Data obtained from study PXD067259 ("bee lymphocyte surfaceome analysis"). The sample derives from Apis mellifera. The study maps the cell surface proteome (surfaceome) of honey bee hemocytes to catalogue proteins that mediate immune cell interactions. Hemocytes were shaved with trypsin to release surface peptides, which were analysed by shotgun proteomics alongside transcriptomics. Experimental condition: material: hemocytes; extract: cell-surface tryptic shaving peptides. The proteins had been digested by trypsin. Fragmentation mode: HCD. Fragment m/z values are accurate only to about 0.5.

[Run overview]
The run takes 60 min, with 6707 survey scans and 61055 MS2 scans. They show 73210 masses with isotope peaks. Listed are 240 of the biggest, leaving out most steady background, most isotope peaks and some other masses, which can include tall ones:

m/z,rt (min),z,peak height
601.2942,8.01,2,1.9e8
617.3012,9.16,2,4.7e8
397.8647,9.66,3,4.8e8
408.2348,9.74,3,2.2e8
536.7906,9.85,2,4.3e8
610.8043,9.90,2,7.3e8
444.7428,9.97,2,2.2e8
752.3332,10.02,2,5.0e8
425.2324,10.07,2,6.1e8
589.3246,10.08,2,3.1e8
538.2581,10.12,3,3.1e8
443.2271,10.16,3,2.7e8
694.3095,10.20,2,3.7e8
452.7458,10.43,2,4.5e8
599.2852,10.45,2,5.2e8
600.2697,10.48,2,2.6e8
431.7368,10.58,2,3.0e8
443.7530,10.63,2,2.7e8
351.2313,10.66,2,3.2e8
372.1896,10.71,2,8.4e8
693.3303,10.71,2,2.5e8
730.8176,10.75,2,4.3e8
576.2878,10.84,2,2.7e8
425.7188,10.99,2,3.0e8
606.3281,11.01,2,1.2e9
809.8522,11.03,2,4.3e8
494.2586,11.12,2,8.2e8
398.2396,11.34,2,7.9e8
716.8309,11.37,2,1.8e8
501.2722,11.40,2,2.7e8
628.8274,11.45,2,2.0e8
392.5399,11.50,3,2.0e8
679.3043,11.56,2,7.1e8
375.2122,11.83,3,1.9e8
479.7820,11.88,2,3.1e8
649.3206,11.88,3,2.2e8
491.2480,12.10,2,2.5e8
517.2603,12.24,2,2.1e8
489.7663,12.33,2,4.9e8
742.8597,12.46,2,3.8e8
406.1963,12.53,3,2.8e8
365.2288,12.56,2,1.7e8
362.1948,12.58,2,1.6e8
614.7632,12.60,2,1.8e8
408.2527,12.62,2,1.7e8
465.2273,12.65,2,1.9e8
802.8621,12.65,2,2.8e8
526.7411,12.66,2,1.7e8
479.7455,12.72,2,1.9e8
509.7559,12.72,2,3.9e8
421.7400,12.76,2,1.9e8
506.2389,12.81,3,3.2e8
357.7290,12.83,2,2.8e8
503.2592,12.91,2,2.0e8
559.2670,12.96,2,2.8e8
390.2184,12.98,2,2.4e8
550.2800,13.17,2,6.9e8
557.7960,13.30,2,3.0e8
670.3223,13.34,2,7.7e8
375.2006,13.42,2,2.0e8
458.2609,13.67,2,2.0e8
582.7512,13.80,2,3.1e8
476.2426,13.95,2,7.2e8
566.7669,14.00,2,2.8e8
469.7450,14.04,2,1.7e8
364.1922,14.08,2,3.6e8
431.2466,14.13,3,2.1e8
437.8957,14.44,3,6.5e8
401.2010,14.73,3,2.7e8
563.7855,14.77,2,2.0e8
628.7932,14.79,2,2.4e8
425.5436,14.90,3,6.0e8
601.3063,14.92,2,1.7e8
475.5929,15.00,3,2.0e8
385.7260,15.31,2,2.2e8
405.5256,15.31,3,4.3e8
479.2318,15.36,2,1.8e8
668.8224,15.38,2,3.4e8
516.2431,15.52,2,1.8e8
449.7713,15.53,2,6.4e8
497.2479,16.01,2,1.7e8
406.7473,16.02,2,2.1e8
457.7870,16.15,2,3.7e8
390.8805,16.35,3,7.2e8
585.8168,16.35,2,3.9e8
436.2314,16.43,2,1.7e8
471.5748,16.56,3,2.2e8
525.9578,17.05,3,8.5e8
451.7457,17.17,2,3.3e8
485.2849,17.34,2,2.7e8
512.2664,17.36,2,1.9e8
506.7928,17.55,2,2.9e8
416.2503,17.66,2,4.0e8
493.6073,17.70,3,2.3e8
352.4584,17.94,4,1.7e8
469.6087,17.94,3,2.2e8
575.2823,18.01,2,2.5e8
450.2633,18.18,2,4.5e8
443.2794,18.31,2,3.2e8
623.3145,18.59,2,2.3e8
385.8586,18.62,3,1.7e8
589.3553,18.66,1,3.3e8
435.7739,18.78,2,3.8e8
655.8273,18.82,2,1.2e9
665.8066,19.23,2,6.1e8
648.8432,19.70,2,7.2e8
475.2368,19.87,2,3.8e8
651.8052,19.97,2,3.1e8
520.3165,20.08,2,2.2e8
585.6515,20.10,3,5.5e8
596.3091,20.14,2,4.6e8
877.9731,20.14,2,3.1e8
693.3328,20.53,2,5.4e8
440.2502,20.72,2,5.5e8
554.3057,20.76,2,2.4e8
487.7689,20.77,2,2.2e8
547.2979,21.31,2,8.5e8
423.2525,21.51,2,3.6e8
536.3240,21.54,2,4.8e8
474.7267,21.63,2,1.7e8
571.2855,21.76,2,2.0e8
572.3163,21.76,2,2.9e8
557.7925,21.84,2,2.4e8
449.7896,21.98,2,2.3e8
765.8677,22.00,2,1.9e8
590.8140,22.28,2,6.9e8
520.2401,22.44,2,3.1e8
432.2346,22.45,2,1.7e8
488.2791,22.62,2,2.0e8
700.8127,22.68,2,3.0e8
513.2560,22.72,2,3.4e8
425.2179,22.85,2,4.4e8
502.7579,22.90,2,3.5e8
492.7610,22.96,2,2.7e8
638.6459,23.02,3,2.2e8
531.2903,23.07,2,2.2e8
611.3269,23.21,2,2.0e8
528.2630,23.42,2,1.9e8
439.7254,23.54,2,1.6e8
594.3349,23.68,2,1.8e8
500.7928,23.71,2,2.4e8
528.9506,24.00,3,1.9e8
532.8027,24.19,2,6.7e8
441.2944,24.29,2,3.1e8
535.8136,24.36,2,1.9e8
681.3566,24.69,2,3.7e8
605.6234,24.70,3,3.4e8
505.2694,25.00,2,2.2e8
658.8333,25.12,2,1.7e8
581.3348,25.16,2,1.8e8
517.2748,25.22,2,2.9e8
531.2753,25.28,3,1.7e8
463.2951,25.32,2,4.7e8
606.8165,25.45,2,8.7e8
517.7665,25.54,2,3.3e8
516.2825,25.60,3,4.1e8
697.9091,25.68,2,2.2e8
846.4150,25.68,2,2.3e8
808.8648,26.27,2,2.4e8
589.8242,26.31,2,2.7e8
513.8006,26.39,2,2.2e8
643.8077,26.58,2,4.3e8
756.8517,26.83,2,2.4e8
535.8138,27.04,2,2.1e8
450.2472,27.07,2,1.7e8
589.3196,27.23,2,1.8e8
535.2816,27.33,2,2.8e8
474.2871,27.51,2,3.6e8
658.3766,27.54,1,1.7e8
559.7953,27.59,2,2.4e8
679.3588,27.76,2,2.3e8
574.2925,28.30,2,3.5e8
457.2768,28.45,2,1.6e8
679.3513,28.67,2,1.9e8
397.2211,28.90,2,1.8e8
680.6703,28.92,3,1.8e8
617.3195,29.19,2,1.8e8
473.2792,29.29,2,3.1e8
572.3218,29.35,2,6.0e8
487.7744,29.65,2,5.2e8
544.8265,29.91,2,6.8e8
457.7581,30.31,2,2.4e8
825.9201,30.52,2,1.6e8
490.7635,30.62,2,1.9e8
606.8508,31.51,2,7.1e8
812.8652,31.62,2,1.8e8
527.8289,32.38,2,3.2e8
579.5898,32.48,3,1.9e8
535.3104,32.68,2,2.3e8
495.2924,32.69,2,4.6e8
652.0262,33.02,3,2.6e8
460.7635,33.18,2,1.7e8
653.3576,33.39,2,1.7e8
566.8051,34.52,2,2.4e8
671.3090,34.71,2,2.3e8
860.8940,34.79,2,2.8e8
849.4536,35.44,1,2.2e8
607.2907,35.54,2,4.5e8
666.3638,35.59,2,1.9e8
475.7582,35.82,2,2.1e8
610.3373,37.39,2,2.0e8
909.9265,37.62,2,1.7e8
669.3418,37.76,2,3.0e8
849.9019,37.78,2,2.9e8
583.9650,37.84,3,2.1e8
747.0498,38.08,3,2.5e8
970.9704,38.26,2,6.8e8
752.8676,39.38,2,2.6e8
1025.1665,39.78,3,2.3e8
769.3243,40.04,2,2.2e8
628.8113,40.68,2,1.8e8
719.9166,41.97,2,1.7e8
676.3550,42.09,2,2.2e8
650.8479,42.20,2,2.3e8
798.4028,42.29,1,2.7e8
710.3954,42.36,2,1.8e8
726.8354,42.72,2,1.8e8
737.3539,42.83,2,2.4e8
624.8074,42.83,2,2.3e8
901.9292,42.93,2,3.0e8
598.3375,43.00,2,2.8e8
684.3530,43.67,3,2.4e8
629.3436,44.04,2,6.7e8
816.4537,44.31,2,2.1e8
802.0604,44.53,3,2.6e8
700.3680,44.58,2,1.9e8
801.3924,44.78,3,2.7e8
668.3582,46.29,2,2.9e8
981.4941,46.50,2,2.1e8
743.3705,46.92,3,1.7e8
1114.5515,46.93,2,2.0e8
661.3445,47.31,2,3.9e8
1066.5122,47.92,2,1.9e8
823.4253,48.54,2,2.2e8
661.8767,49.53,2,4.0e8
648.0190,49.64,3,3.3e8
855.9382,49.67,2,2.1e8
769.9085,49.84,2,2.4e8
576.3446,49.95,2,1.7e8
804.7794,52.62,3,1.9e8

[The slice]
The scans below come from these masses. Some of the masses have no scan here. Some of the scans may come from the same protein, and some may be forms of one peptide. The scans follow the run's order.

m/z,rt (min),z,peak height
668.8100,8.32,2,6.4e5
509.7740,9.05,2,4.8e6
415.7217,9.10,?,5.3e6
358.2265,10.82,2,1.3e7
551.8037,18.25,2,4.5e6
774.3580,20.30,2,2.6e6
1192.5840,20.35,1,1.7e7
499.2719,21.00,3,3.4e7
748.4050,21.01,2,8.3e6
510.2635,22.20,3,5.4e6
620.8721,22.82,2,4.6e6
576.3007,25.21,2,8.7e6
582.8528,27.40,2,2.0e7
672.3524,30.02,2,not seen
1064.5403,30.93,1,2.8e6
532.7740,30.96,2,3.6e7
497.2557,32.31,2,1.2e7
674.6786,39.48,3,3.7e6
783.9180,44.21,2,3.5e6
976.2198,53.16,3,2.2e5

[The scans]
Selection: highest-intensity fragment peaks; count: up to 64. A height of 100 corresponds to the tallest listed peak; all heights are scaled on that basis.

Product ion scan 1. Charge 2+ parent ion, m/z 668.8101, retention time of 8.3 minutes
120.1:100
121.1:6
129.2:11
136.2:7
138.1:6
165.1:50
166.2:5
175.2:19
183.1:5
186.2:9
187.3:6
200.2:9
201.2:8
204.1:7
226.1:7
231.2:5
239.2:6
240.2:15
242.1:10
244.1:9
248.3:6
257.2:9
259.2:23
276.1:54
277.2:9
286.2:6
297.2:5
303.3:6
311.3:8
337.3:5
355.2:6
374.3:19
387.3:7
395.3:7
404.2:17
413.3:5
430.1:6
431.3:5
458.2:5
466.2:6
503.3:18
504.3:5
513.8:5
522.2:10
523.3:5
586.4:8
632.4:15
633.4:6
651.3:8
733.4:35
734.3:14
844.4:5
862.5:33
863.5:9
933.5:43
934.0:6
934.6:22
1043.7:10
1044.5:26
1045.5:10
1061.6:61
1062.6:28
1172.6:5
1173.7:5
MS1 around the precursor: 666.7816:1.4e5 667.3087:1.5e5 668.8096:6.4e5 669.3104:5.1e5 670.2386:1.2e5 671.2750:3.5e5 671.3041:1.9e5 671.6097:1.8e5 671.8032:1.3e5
Peak identities:
y1+: 175.2
y2+: 303.3
y3+: 374.3
y4+: 503.3
y5+: 632.4
y6+: 733.4
y7+: 862.5
y8+: 933.5
y9+: 1061.6
b2+: 276.1
b3+: 404.2
y2-NH3+: 286.2
y7-H2O+: 844.4
y9-NH3+: 1044.5
y10-NH3+: 1172.6
b2-NH3+: 259.2
b3-NH3+: 387.3
b4-NH3+: 458.2
a2+: 248.3
y10-H2O++ or b5-H2O+: 586.4
y4+ isotope: 504.3
y5+ isotope: 633.4
y6+ isotope: 734.3
y7+ isotope: 863.5
y9-NH3+ isotope: 1045.5
y9+ isotope: 1062.6
y10-NH3+ isotope: 1173.7
Candidate: FQQAETEEAQR
Reliability: very high, 99%
Protein: Palmitoyltransferase (LOC550989, A0A7M7MVA2)

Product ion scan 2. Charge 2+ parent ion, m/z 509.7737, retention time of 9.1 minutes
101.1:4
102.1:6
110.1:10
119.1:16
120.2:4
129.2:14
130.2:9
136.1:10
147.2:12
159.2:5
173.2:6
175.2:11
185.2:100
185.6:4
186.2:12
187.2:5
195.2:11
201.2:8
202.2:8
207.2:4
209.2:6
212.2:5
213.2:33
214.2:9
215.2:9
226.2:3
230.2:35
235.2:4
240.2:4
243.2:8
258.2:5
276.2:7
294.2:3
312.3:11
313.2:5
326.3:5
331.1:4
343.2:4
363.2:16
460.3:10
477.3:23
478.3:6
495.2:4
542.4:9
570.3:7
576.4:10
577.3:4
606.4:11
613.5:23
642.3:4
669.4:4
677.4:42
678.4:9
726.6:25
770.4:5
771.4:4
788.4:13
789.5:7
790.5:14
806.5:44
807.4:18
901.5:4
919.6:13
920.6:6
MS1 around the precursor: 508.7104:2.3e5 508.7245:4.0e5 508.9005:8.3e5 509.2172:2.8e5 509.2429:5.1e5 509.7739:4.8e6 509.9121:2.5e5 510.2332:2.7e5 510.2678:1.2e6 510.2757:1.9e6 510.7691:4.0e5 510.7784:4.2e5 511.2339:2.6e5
Peak identities:
y1+: 147.2
y2+: 276.2
y3+: 363.2
y4+: 477.3
y5+: 576.4
y6+: 677.4
y7+: 806.5
y8+: 919.6
b2+: 213.2
b5+: 542.4
y1-H2O+: 129.2
y2-H2O+: 258.2
y4-H2O++: 230.2
y7-H2O+: 788.4
y8-H2O+: 901.5
b2-H2O+: 195.2
a2+: 185.2
y4-NH3+ or y8++: 460.3
y4+ isotope: 478.3
y5+ isotope: 577.3
y6+ isotope: 678.4
y7+ isotope: 807.4
y8+ isotope: 920.6
Candidate: VLETVNSEK
Reliability: very high, 99%
Protein: NADH dehydrogenase [ubiquinone] 1 alpha subcomplex subunit 10, mitochondrial (413340, A0A7M7R8F1)

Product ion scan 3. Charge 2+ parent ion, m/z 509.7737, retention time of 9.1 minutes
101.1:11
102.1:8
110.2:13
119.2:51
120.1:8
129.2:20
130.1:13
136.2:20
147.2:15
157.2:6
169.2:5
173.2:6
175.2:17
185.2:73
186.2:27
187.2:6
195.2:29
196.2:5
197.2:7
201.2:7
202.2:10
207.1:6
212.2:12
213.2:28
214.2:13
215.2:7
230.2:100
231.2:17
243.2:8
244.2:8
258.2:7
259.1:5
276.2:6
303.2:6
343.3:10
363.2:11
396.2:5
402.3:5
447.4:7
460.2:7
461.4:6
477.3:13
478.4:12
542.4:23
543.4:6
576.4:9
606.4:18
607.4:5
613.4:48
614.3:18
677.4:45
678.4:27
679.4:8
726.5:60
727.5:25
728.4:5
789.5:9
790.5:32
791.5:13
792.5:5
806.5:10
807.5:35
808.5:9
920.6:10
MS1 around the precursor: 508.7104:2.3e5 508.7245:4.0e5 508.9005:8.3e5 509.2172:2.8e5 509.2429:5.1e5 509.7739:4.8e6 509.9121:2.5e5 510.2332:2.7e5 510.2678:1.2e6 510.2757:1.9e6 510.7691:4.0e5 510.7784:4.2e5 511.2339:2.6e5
The same precursor as scan 2 and at about the same time. Shared peaks include that scan's b5+, y1+, y2+, y3+, y4+, y5+, y6+ and y7+.
Peak identities:
y1+: 147.2
y2+: 276.2
y3+: 363.2
y4+: 477.3
y5+: 576.4
y6+: 677.4
y7+: 806.5
b2+: 213.2
b5+: 542.4
y1-H2O+: 129.2
y2-H2O+: 258.2
y4-H2O++: 230.2
b2-H2O+: 195.2
a2+: 185.2
b5+ isotope: 543.4
Candidate: VLETVNSEK
Reliability: very high, 99%
Protein: NADH dehydrogenase [ubiquinone] 1 alpha subcomplex subunit 10, mitochondrial (413340, A0A7M7R8F1)

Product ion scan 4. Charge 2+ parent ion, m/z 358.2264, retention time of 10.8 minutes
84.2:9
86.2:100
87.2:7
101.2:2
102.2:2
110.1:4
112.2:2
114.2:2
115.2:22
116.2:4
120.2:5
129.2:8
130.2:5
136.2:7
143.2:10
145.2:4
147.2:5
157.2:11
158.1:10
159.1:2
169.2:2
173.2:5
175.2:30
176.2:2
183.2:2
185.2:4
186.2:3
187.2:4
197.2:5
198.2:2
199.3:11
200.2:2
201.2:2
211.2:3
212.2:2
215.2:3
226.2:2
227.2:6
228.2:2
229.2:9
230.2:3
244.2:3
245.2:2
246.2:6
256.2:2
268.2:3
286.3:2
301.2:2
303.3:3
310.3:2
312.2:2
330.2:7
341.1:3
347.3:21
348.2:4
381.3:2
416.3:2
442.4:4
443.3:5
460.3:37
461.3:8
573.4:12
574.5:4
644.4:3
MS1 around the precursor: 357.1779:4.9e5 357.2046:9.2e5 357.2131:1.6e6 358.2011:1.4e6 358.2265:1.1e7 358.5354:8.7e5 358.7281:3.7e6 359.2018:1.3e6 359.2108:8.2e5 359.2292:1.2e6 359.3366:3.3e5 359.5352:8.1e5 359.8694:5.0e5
Peak identities:
y1+: 175.2
y2+: 246.2
y3+: 347.3
y4+: 460.3
y5+: 573.4
y6+: 644.4
b2+: 143.2
b3+: 256.2
y1-H2O+: 157.2
y2-NH3+: 229.2
y3-NH3+: 330.2
y4-NH3+: 443.3
a2+: 115.2
imm. L/I: 86.2
y4+ isotope: 461.3
y5+ isotope: 574.5
Candidate: AAILTAR
Reliability: very high, 99%
Protein: 60S ribosomal protein L4 (LOC408526, A0A7M7MUI0)

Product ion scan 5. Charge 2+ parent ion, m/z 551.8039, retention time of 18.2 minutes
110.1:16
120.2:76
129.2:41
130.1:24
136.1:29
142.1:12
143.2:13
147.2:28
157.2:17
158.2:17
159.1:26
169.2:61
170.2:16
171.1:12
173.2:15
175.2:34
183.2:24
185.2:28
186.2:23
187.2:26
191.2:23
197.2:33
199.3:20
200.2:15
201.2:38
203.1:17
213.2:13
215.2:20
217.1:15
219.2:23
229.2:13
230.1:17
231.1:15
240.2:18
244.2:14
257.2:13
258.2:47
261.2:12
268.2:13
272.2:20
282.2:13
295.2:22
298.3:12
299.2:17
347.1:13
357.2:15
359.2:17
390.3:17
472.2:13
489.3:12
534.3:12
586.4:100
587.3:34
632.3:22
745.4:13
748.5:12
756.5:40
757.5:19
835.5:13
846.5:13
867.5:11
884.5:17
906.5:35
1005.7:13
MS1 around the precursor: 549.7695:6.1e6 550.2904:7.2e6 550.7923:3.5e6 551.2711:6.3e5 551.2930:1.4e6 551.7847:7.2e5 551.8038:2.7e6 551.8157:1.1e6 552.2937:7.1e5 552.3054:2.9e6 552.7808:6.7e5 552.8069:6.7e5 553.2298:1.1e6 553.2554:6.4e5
Peak identities:
y1+: 175.2
y3+: 390.3
y4+: 489.3
y5+: 586.4
y7+: 756.5
y8+: 884.5
b2+: 219.2
b3+: 347.1
y1-H2O+: 157.2
y2-NH3+: 272.2
y8-NH3+: 867.5
b2-H2O+: 201.2
a2+: 191.2
y5+ isotope: 587.3
y7+ isotope: 757.5
Candidate: FAQGLPVTNR
Reliability: very high, 99%
Protein: Palmitoyltransferase (LOC550989, A0A7M7MVA2)

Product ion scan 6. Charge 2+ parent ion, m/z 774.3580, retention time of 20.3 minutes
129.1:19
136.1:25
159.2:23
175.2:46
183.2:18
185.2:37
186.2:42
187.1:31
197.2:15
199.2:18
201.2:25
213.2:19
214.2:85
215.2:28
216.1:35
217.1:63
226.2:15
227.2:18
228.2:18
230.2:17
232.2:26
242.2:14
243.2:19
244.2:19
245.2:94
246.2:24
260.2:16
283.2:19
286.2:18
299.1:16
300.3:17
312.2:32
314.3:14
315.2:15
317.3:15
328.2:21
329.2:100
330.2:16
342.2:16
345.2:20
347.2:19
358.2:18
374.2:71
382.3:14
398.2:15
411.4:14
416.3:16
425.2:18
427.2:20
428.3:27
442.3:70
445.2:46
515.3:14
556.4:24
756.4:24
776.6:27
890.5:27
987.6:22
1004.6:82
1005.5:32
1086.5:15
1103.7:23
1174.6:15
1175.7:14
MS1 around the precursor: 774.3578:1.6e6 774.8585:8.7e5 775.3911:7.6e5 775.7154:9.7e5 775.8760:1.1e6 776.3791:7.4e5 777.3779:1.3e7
Peak identities:
y1+: 175.2
y2+: 232.2
y3+: 345.2
y4+: 442.3
y5+: 556.4
y7+: 776.6
y8+: 890.5
y9+: 1004.6
y10+: 1103.7
y11+: 1174.6
b2+: 245.2
b3+: 374.2
b4+: 445.2
y2-H2O+: 214.2
y3-NH3+: 328.2
b2-H2O+: 227.2
b4-H2O+: 427.2
a2+: 217.1
imm. Y: 136.1
y9+ isotope: 1005.5
Candidate: DEEAVNNGYNPLGR
Reliability: very high, 99%
Protein: Facilitated trehalose transporter Tret1 (LOC413575, A0A7M7H082)

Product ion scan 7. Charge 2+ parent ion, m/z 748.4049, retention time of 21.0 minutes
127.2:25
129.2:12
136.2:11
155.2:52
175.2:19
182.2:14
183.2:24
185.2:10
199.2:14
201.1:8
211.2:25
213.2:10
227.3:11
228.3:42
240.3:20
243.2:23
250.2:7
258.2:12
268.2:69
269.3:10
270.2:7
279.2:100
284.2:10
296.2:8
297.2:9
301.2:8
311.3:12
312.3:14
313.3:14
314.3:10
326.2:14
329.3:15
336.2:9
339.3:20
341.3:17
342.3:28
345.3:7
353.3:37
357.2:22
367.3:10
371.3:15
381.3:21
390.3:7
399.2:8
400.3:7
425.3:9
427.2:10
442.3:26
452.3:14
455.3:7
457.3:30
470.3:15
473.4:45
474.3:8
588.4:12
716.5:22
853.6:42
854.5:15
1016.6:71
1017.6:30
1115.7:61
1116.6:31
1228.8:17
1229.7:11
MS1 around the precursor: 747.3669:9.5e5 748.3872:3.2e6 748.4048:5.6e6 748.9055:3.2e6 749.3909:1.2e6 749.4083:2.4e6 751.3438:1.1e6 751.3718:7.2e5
Peak identities:
y1+: 175.2
y3+: 345.3
y4+: 473.4
y5+: 588.4
y6+: 716.5
y7+: 853.6
y7++: 427.2
y8+: 1016.6
y9+: 1115.7
y10+: 1228.8
b2+: 155.2
b3+: 268.2
b4+: 381.3
y4-H2O+: 455.3
b3-H2O+: 250.2
a2+: 127.2
a3+: 240.3
a4+: 353.3
a5+: 452.3
imm. Y: 136.2
y4+ isotope: 474.3
y7+ isotope: 854.5
y8+ isotope: 1017.6
y9+ isotope: 1116.6
y10+ isotope: 1229.7
Candidate: GPLIVYHQDQGIR
Reliability: very high, 99%
Protein: 60S ribosomal protein L4 (LOC408526, A0A7M7MUI0)

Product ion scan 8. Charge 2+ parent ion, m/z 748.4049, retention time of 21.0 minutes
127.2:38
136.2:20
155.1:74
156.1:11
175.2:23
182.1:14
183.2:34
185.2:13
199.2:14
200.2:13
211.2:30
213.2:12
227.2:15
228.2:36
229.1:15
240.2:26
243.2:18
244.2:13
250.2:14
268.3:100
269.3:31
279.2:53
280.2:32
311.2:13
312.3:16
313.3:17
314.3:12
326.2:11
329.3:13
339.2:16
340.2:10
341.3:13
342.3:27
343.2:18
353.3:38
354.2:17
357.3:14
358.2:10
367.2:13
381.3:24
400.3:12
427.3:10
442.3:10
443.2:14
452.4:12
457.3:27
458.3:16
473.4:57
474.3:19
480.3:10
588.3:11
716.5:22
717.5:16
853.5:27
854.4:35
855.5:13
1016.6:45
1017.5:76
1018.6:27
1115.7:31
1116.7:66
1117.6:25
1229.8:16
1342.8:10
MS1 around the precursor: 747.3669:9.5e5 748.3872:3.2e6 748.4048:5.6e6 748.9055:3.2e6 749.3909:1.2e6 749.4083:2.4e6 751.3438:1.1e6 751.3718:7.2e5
The same precursor as scan 7 and at about the same time. Shared peaks include scan 7's y1+, y4+, y5+, y6+, y7+, y7++, y8+ and y9+.
Peak identities:
y1+: 175.2
y4+: 473.4
y5+: 588.3
y6+: 716.5
y7+: 853.5
y7++: 427.3
y8+: 1016.6
y9+: 1115.7
b2+: 155.1
b3+: 268.3
b4+: 381.3
b5+: 480.3
b3-H2O+: 250.2
a2+: 127.2
a3+: 240.2
a5+: 452.4
imm. Y: 136.2
y4+ isotope: 474.3
Candidate: GPLIVYHQDQGIR
Reliability: very high, 99%
Protein: 60S ribosomal protein L4 (LOC408526, A0A7M7MUI0)

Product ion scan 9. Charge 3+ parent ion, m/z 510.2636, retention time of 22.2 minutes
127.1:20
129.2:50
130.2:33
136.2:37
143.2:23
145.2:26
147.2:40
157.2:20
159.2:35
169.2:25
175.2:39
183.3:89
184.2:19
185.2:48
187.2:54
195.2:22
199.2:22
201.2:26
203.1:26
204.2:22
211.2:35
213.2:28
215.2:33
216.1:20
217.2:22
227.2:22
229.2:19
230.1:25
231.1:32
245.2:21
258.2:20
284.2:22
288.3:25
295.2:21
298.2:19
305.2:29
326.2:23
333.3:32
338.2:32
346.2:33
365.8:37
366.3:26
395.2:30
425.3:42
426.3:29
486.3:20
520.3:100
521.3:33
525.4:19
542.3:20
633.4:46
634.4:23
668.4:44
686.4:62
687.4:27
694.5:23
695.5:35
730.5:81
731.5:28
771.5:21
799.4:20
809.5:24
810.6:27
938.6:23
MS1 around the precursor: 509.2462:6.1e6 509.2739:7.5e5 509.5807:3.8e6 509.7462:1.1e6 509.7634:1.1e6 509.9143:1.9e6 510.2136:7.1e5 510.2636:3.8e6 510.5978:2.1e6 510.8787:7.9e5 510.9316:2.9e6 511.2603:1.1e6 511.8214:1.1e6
Peak identities:
y1+: 147.2
y2+: 204.2
y3+: 305.2
y5+: 520.3
y6+: 633.4
y7+: 730.5
y7++: 365.8
b2+: 201.2
b3+: 338.2
b4+: 395.2
b5+: 542.3
b7+: 686.4
b8+: 799.4
y1-H2O+: 129.2
y5+ isotope: 521.3
y6+ isotope: 634.4
b7+ isotope: 687.4
y7+ isotope: 731.5
Candidate: AEHGFSGIPITNTGK
Reliability: very high, 99%
Protein: Inosine-5'-monophosphate dehydrogenase (550673, A0A7M7R8Y0)

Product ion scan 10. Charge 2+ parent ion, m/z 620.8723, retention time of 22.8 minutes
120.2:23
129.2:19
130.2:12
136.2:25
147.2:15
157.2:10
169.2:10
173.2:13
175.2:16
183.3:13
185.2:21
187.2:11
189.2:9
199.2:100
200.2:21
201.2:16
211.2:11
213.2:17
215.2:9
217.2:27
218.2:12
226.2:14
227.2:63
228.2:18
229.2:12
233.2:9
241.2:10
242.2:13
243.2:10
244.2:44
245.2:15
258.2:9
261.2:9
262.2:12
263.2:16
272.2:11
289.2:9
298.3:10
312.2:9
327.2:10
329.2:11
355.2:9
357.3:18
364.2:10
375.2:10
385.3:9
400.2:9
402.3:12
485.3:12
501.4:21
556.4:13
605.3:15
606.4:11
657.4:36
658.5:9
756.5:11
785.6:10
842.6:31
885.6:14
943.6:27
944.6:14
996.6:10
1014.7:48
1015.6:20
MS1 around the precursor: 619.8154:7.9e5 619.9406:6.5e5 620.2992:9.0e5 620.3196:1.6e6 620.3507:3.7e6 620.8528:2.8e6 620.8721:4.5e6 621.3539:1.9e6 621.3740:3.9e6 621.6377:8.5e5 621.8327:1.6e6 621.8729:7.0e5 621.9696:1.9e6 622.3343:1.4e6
Peak identities:
y1+: 175.2
y2+: 289.2
y3+: 402.3
y4+: 501.4
y6+: 657.4
y7+: 785.6
y8+: 842.6
y9+: 943.6
y10+: 1014.7
b2+: 227.2
b3+: 298.3
y1-H2O+: 157.2
y2-NH3+: 272.2
y3-NH3+: 385.3
y10-H2O+: 996.6
a2+: 199.2
y6+ isotope: 658.5
y9+ isotope: 944.6
y10+ isotope: 1015.6
Candidate: ILATGQGVVLNR
Reliability: very high, 99%
Protein: NADH dehydrogenase [ubiquinone] 1 alpha subcomplex subunit 10, mitochondrial (413340, A0A7M7R8F1)

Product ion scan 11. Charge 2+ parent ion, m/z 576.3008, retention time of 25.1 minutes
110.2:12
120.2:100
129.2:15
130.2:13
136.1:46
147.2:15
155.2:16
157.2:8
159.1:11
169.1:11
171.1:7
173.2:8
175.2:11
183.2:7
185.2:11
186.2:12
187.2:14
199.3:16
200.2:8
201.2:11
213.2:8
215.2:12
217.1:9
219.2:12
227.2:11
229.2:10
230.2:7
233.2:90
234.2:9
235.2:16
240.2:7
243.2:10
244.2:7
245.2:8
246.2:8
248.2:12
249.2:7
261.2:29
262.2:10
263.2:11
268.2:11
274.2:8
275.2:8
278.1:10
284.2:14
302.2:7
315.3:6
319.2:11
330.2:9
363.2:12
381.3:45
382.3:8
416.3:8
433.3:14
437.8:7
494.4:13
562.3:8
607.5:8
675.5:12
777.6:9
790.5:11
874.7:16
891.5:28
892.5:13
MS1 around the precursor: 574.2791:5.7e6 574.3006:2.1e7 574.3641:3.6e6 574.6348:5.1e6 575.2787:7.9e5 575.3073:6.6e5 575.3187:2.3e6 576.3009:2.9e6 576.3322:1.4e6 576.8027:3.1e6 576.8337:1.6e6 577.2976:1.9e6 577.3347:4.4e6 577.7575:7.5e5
Peak identities:
y1+: 147.2
y2+: 248.2
y3+: 319.2
y4+: 433.3
y5+: 562.3
y6+: 675.5
y7+: 790.5
y8+: 891.5
b2+: 261.2
y1-H2O+: 129.2
y3-NH3+: 302.2
y4-NH3+: 416.3
b2-H2O+: 243.2
a2+: 233.2
y8+ isotope: 892.5
Candidate: FLTDLENATK
Reliability: very high, 99%
Protein: NADH dehydrogenase [ubiquinone] 1 alpha subcomplex subunit 10, mitochondrial (413340, A0A7M7R8F1)

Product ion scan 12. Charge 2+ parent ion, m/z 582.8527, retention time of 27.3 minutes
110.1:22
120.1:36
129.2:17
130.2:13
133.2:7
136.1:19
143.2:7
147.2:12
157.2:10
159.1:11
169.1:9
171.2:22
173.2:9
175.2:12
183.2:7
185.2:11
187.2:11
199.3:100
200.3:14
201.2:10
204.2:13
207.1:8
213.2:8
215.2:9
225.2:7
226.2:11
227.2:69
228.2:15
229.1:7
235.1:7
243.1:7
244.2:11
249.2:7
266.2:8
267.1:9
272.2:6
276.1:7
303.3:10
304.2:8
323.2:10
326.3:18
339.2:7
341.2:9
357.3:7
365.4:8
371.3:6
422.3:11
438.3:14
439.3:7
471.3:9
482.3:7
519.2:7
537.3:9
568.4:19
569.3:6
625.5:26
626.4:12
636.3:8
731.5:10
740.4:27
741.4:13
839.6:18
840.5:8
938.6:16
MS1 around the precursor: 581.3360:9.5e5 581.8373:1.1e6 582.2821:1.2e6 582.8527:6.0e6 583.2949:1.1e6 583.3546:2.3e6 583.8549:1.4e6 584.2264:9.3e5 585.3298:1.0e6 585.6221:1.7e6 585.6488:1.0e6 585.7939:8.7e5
Peak identities:
y1+: 147.2
y2+: 204.2
y3+: 303.3
y5+: 471.3
y6+: 568.4
y7+: 625.5
y8+: 740.4
y9+: 839.6
y10+: 938.6
b2+: 227.2
b3+: 326.3
y1-H2O+: 129.2
y2-NH3+: 187.2
y4-NH3+: 357.3
a2+: 199.3
y6+ isotope: 569.3
y7+ isotope: 626.4
y8+ isotope: 741.4
y9+ isotope: 840.5
Candidate: LIVVDGPPAVGK
Reliability: very high, 99%
Protein: NADH dehydrogenase [ubiquinone] 1 alpha subcomplex subunit 10, mitochondrial (413340, A0A7M7R8F1)

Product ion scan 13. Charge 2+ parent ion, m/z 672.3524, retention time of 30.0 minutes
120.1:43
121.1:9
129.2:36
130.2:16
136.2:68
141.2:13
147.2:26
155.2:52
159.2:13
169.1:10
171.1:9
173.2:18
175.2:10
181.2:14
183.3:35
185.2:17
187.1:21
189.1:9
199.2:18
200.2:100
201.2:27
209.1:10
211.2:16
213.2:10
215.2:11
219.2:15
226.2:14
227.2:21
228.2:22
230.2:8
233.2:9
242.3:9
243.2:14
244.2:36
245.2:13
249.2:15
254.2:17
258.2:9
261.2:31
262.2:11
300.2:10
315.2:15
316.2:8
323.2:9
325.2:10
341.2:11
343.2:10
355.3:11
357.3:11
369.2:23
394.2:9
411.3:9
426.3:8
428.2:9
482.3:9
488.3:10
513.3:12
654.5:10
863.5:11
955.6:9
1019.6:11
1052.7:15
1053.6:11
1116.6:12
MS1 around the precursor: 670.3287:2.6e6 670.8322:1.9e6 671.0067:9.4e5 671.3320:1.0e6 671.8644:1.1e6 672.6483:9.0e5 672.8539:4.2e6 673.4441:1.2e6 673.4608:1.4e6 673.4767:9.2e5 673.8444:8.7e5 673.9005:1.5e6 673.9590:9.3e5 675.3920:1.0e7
Peak identities:
y1+: 147.2
y2+: 261.2
y4+: 488.3
y7+: 863.5
y9+: 1019.6
y10+: 1116.6
b2+: 228.2
b3+: 325.2
y1-H2O+: 129.2
y2-H2O+: 243.2
y2-NH3+: 244.2
y3-NH3+: 357.3
b2-NH3+: 211.2
a2+: 200.2
Candidate: NIPGVDLM(ox)NINK
Reliability: very high, 99%
Protein: 60S ribosomal protein L4 (LOC408526, A0A7M7MUI0)

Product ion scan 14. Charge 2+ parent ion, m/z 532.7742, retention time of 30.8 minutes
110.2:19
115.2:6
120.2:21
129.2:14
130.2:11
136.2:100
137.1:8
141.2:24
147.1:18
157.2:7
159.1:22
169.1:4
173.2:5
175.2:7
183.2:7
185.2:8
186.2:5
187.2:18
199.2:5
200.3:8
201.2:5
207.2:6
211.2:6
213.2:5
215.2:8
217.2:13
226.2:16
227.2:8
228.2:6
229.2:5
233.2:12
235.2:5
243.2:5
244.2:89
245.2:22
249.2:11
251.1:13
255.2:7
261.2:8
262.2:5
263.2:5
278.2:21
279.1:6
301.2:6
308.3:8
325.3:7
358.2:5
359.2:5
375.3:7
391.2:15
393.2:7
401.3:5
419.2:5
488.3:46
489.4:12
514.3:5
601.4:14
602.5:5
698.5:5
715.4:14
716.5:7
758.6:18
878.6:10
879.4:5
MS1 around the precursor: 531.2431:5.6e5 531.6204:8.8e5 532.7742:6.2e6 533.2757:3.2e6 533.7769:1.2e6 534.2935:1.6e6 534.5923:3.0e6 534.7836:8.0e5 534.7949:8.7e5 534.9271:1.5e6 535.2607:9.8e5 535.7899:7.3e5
Peak identities:
y1+: 147.1
y2+: 244.2
y3+: 391.2
y4+: 488.3
y5+: 601.4
y5++: 301.2
y6+: 715.4
y7+: 878.6
b2+: 187.2
y1-H2O+: 129.2
y2-H2O+: 226.2
y6-NH3+: 698.5
b2-H2O+: 169.1
a2+: 159.1
imm. F: 120.2
imm. Y: 136.2
y4+ isotope: 489.4
y5+ isotope: 602.5
y6+ isotope: 716.5
y7+ isotope: 879.4
Candidate: ADYNLPFPK
Reliability: very high, 99%
Protein: 60S ribosomal protein L4 (LOC408526, A0A7M7MUI0)

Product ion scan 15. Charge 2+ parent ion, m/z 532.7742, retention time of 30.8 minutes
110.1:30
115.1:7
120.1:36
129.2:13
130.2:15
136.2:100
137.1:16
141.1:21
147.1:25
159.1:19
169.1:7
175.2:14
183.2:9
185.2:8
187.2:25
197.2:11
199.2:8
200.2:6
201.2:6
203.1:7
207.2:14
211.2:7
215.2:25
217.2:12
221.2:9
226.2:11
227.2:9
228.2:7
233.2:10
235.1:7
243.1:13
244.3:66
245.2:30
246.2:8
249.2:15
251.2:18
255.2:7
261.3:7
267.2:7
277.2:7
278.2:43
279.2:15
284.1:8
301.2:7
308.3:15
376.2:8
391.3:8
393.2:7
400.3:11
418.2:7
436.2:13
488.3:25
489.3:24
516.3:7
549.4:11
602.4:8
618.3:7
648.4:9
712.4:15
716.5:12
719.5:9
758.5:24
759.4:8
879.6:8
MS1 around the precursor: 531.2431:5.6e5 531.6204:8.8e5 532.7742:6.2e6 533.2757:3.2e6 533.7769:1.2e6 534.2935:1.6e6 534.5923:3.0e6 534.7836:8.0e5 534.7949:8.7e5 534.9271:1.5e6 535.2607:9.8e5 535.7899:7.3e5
Same precursor as scan 14 and at about the same time. Recurring here: that scan's b2+, y1+, y2+, y3+, y4+ and y5++.
Peak identities:
y1+: 147.1
y2+: 244.3
y3+: 391.3
y4+: 488.3
y5++: 301.2
b2+: 187.2
y1-H2O+: 129.2
y1-NH3+: 130.2
y2-H2O+: 226.2
b2-H2O+: 169.1
a2+: 159.1
imm. F: 120.1
imm. Y: 136.2
Candidate: ADYNLPFPK
Reliability: very high, 99%
Protein: 60S ribosomal protein L4 (LOC408526, A0A7M7MUI0)

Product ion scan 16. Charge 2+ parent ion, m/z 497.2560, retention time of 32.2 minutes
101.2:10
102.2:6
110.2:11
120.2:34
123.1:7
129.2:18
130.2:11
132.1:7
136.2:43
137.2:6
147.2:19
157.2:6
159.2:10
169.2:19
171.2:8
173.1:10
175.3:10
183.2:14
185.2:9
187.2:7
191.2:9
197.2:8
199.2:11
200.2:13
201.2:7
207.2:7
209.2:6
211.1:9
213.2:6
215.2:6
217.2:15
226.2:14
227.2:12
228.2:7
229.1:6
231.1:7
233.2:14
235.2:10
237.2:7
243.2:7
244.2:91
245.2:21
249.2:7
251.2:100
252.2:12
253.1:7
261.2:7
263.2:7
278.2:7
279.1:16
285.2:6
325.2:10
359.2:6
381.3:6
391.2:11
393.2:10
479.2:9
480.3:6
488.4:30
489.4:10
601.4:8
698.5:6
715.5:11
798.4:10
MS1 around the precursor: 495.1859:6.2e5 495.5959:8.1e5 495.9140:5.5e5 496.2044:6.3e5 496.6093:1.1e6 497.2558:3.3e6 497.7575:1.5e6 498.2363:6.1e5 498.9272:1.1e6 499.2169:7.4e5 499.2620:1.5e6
Against scan 14, the neutral mass is about 71.04 Da lighter. Shared peaks include that scan's y1+, y2+, y3+, y5+ and y6+.
Peak identities:
y1+: 147.2
y2+: 244.2
y3+: 391.2
y5+: 601.4
y6+: 715.5
b2+: 279.1
b3+: 393.2
y1-H2O+: 129.2
y2-H2O+: 226.2
y6-NH3+: 698.5
b2-H2O+: 261.2
a2+: 251.2
imm. F: 120.2
imm. Y: 136.2
Candidate: DYNLPFPK
Reliability: very high, 99%
Protein: 60S ribosomal protein L4 (LOC408526, A0A7M7MUI0)

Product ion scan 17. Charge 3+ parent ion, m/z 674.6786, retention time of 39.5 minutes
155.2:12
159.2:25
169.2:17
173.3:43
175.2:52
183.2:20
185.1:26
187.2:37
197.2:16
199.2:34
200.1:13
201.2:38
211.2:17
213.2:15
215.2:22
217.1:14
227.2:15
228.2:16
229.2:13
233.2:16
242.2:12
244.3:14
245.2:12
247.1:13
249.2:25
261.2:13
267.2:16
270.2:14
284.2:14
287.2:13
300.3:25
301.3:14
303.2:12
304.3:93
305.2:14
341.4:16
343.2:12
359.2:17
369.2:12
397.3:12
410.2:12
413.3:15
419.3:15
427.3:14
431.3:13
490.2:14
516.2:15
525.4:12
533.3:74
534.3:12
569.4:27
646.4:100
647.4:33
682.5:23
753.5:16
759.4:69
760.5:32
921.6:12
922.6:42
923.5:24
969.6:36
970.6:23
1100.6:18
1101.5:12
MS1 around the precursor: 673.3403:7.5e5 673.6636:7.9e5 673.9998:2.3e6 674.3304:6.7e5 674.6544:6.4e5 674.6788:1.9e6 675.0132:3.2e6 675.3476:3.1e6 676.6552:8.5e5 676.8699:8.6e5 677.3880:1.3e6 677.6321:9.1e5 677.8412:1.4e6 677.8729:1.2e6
Peak identities:
y1+: 175.2
y2+: 304.3
y3+: 419.3
y4+: 533.3
y4++: 267.2
y5+: 646.4
y6+: 759.4
y7+: 922.6
b3+: 359.2
b5+: 569.4
b6+: 682.5
b7+: 753.5
b9+: 969.6
b10+: 1100.6
y2-NH3+: 287.2
b2-NH3+: 213.2
y4+ isotope: 534.3
y5+ isotope: 647.4
y6+ isotope: 760.5
y7+ isotope: 923.5
b9+ isotope: 970.6
b10+ isotope: 1101.5
Candidate: KTEPIIATDMYLINDER
Reliability: very high, 99%
Protein: NADH dehydrogenase [ubiquinone] 1 alpha subcomplex subunit 10, mitochondrial (413340, A0A7M7R8F1)

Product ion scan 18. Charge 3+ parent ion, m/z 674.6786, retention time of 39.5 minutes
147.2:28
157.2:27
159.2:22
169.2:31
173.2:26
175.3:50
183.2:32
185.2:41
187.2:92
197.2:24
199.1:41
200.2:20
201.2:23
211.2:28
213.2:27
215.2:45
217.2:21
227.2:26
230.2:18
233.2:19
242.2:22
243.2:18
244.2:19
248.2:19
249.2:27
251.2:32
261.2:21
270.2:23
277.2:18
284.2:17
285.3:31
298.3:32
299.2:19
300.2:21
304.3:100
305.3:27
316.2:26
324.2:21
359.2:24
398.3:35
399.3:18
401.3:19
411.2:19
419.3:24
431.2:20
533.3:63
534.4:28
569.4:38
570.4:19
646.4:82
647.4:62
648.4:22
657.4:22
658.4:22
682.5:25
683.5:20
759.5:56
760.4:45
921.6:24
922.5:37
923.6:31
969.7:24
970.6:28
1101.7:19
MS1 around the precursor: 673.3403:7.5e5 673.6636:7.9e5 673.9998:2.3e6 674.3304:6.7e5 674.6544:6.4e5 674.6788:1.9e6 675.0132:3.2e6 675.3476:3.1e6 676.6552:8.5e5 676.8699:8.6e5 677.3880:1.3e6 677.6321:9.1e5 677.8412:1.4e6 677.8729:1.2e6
Same precursor as scan 17 and at about the same time. Shared peaks include that scan's b9+, y1+, y2+, y3+, y4+, y5+, y6+ and y7+.
Peak identities:
y1+: 175.3
y2+: 304.3
y3+: 419.3
y4+: 533.3
y5+: 646.4
y6+: 759.5
y7+: 922.5
b2+: 230.2
b3+: 359.2
b5+: 569.4
b5++: 285.3
b6+: 682.5
b9+: 969.7
y1-H2O+: 157.2
y3-H2O+: 401.3
b2-NH3+: 213.2
y4+ isotope: 534.4
b5+ isotope: 570.4
Candidate: KTEPIIATDMYLINDER
Reliability: very high, 99%
Protein: NADH dehydrogenase [ubiquinone] 1 alpha subcomplex subunit 10, mitochondrial (413340, A0A7M7R8F1)

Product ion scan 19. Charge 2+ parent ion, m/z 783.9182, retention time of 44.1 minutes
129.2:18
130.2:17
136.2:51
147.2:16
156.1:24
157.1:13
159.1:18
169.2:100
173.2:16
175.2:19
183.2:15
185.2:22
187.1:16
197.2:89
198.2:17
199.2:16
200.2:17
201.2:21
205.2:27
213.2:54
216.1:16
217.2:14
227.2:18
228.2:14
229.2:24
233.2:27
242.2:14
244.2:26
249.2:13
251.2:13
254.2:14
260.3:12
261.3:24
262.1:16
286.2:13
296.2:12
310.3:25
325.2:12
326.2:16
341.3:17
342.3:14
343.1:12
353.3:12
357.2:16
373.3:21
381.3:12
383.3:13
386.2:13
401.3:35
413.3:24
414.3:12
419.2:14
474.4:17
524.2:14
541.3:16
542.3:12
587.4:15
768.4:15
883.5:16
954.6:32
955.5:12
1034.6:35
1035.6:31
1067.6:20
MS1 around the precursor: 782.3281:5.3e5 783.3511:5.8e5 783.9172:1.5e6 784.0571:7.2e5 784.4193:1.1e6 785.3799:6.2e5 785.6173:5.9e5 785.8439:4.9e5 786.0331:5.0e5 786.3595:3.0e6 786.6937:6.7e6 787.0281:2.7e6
Peak identities:
y1+: 156.1
y2+: 213.2
y3+: 326.2
y4+: 413.3
y5+: 541.3
y8+: 768.4
y9+: 883.5
y10+: 954.6
y11+: 1067.6
b2+: 205.2
b4+: 401.3
b2-H2O+: 187.1
b3-H2O+: 286.2
b4-H2O+: 383.3
a4+: 373.3
y10+ isotope: 955.5
Candidate: FGVPVIADGGIQSIGH
Reliability: very high, 99%
Protein: Inosine-5'-monophosphate dehydrogenase (550673, A0A7M7R8Y0)

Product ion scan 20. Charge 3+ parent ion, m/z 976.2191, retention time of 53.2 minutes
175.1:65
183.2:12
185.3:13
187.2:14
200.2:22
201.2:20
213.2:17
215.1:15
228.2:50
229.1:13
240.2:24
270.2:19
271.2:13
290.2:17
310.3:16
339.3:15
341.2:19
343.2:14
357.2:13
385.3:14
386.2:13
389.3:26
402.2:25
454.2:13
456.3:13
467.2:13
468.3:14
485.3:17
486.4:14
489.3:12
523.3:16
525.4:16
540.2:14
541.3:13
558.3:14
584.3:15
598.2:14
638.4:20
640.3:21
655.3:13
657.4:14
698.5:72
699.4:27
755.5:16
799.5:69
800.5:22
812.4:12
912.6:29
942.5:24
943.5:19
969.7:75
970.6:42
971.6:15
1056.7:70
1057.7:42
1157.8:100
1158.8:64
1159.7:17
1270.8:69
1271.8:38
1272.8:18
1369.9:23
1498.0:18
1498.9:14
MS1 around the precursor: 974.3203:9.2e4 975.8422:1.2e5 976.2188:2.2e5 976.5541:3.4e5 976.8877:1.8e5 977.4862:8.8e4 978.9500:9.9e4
Peak identities:
y2+: 290.2
y3+: 389.3
y6+: 698.5
y7+: 799.5
y8+: 912.6
y9+: 969.7
y9++: 485.3
y10+: 1056.7
y11+: 1157.8
y12+: 1270.8
y13+: 1369.9
y14+: 1498.0
b4+: 402.2
b5+: 489.3
b3-H2O+: 270.2
b4-NH3+: 385.3
b6-H2O+: 558.3
b10-H2O+: 942.5
y1+ or b2+: 175.1
y6+ isotope: 699.4
y7+ isotope: 800.5
y9+ isotope: 970.6
y10+ isotope: 1057.7
y11+ isotope: 1158.8
y12+ isotope: 1271.8
y14+ isotope: 1498.9
Candidate: SSLNSSVATIIVGTVQVITSGITPLVVDR
Reliability: very high, 99%
Protein: Facilitated trehalose transporter Tret1 (LOC413575, A0A7M7H082)

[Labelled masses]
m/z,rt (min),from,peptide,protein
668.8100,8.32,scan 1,FQQAETEEAQR,Palmitoyltransferase (A0A7M7MVA2)
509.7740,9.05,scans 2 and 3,VLETVNSEK,"NADH dehydrogenase [ubiquinone] 1 alpha subcomplex subunit 10, mitochondrial (A0A7M7R8F1)"
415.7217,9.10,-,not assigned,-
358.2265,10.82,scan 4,AAILTAR,60S ribosomal protein L4 (A0A7M7MUI0)
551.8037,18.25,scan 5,FAQGLPVTNR,Palmitoyltransferase (A0A7M7MVA2)
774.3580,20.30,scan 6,DEEAVNNGYNPLGR,Facilitated trehalose transporter Tret1 (A0A7M7H082)
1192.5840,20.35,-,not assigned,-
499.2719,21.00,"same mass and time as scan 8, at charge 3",GPLIVYHQDQGIR,60S ribosomal protein L4 (A0A7M7MUI0)
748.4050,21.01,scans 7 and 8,GPLIVYHQDQGIR,60S ribosomal protein L4 (A0A7M7MUI0)
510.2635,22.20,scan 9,AEHGFSGIPITNTGK,Inosine-5'-monophosphate dehydrogenase (A0A7M7R8Y0)
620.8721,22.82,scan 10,ILATGQGVVLNR,"NADH dehydrogenase [ubiquinone] 1 alpha subcomplex subunit 10, mitochondrial (A0A7M7R8F1)"
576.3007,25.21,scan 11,FLTDLENATK,"NADH dehydrogenase [ubiquinone] 1 alpha subcomplex subunit 10, mitochondrial (A0A7M7R8F1)"
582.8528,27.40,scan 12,LIVVDGPPAVGK,"NADH dehydrogenase [ubiquinone] 1 alpha subcomplex subunit 10, mitochondrial (A0A7M7R8F1)"
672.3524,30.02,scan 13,NIPGVDLM(ox)NINK,60S ribosomal protein L4 (A0A7M7MUI0)
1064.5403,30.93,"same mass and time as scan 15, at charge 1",ADYNLPFPK,60S ribosomal protein L4 (A0A7M7MUI0)
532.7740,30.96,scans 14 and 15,ADYNLPFPK,60S ribosomal protein L4 (A0A7M7MUI0)
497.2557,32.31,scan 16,DYNLPFPK,60S ribosomal protein L4 (A0A7M7MUI0)
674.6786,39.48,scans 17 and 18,KTEPIIATDMYLINDER,"NADH dehydrogenase [ubiquinone] 1 alpha subcomplex subunit 10, mitochondrial (A0A7M7R8F1)"
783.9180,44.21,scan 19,FGVPVIADGGIQSIGH,Inosine-5'-monophosphate dehydrogenase (A0A7M7R8Y0)
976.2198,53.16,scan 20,SSLNSSVATIIVGTVQVITSGITPLVVDR,Facilitated trehalose transporter Tret1 (A0A7M7H082)

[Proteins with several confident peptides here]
- Scans 1 and 5: 2 peptides of Palmitoyltransferase (LOC550989, A0A7M7MVA2). These scans cover residues 101-111 and 117-126 of its 366 residues.
- Scans 2, 3, 10, 11, 12, 17 and 18: 5 peptides of NADH dehydrogenase [ubiquinone] 1 alpha subcomplex subunit 10, mitochondrial (413340, A0A7M7R8F1). These scans cover residues 78-89, 172-183, 258-267, 343-359 and 365-373 of its 415 residues.
- Scans 4, 7, 8, 13, 14, 15 and 16: 5 peptides of 60S ribosomal protein L4 (LOC408526, A0A7M7MUI0). These scans cover residues 208-220, 225-236, 277-285 and 340-346 of its 429 residues.
- Scans 6 and 20: 2 peptides of Facilitated trehalose transporter Tret1 (LOC413575, A0A7M7H082). These scans cover residues 103-116 and 352-380 of its 538 residues.
- Scans 9 and 19: 2 peptides of Inosine-5'-monophosphate dehydrogenase (550673, A0A7M7R8Y0). These scans cover residues 138-152 and 362-377 of its 523 residues.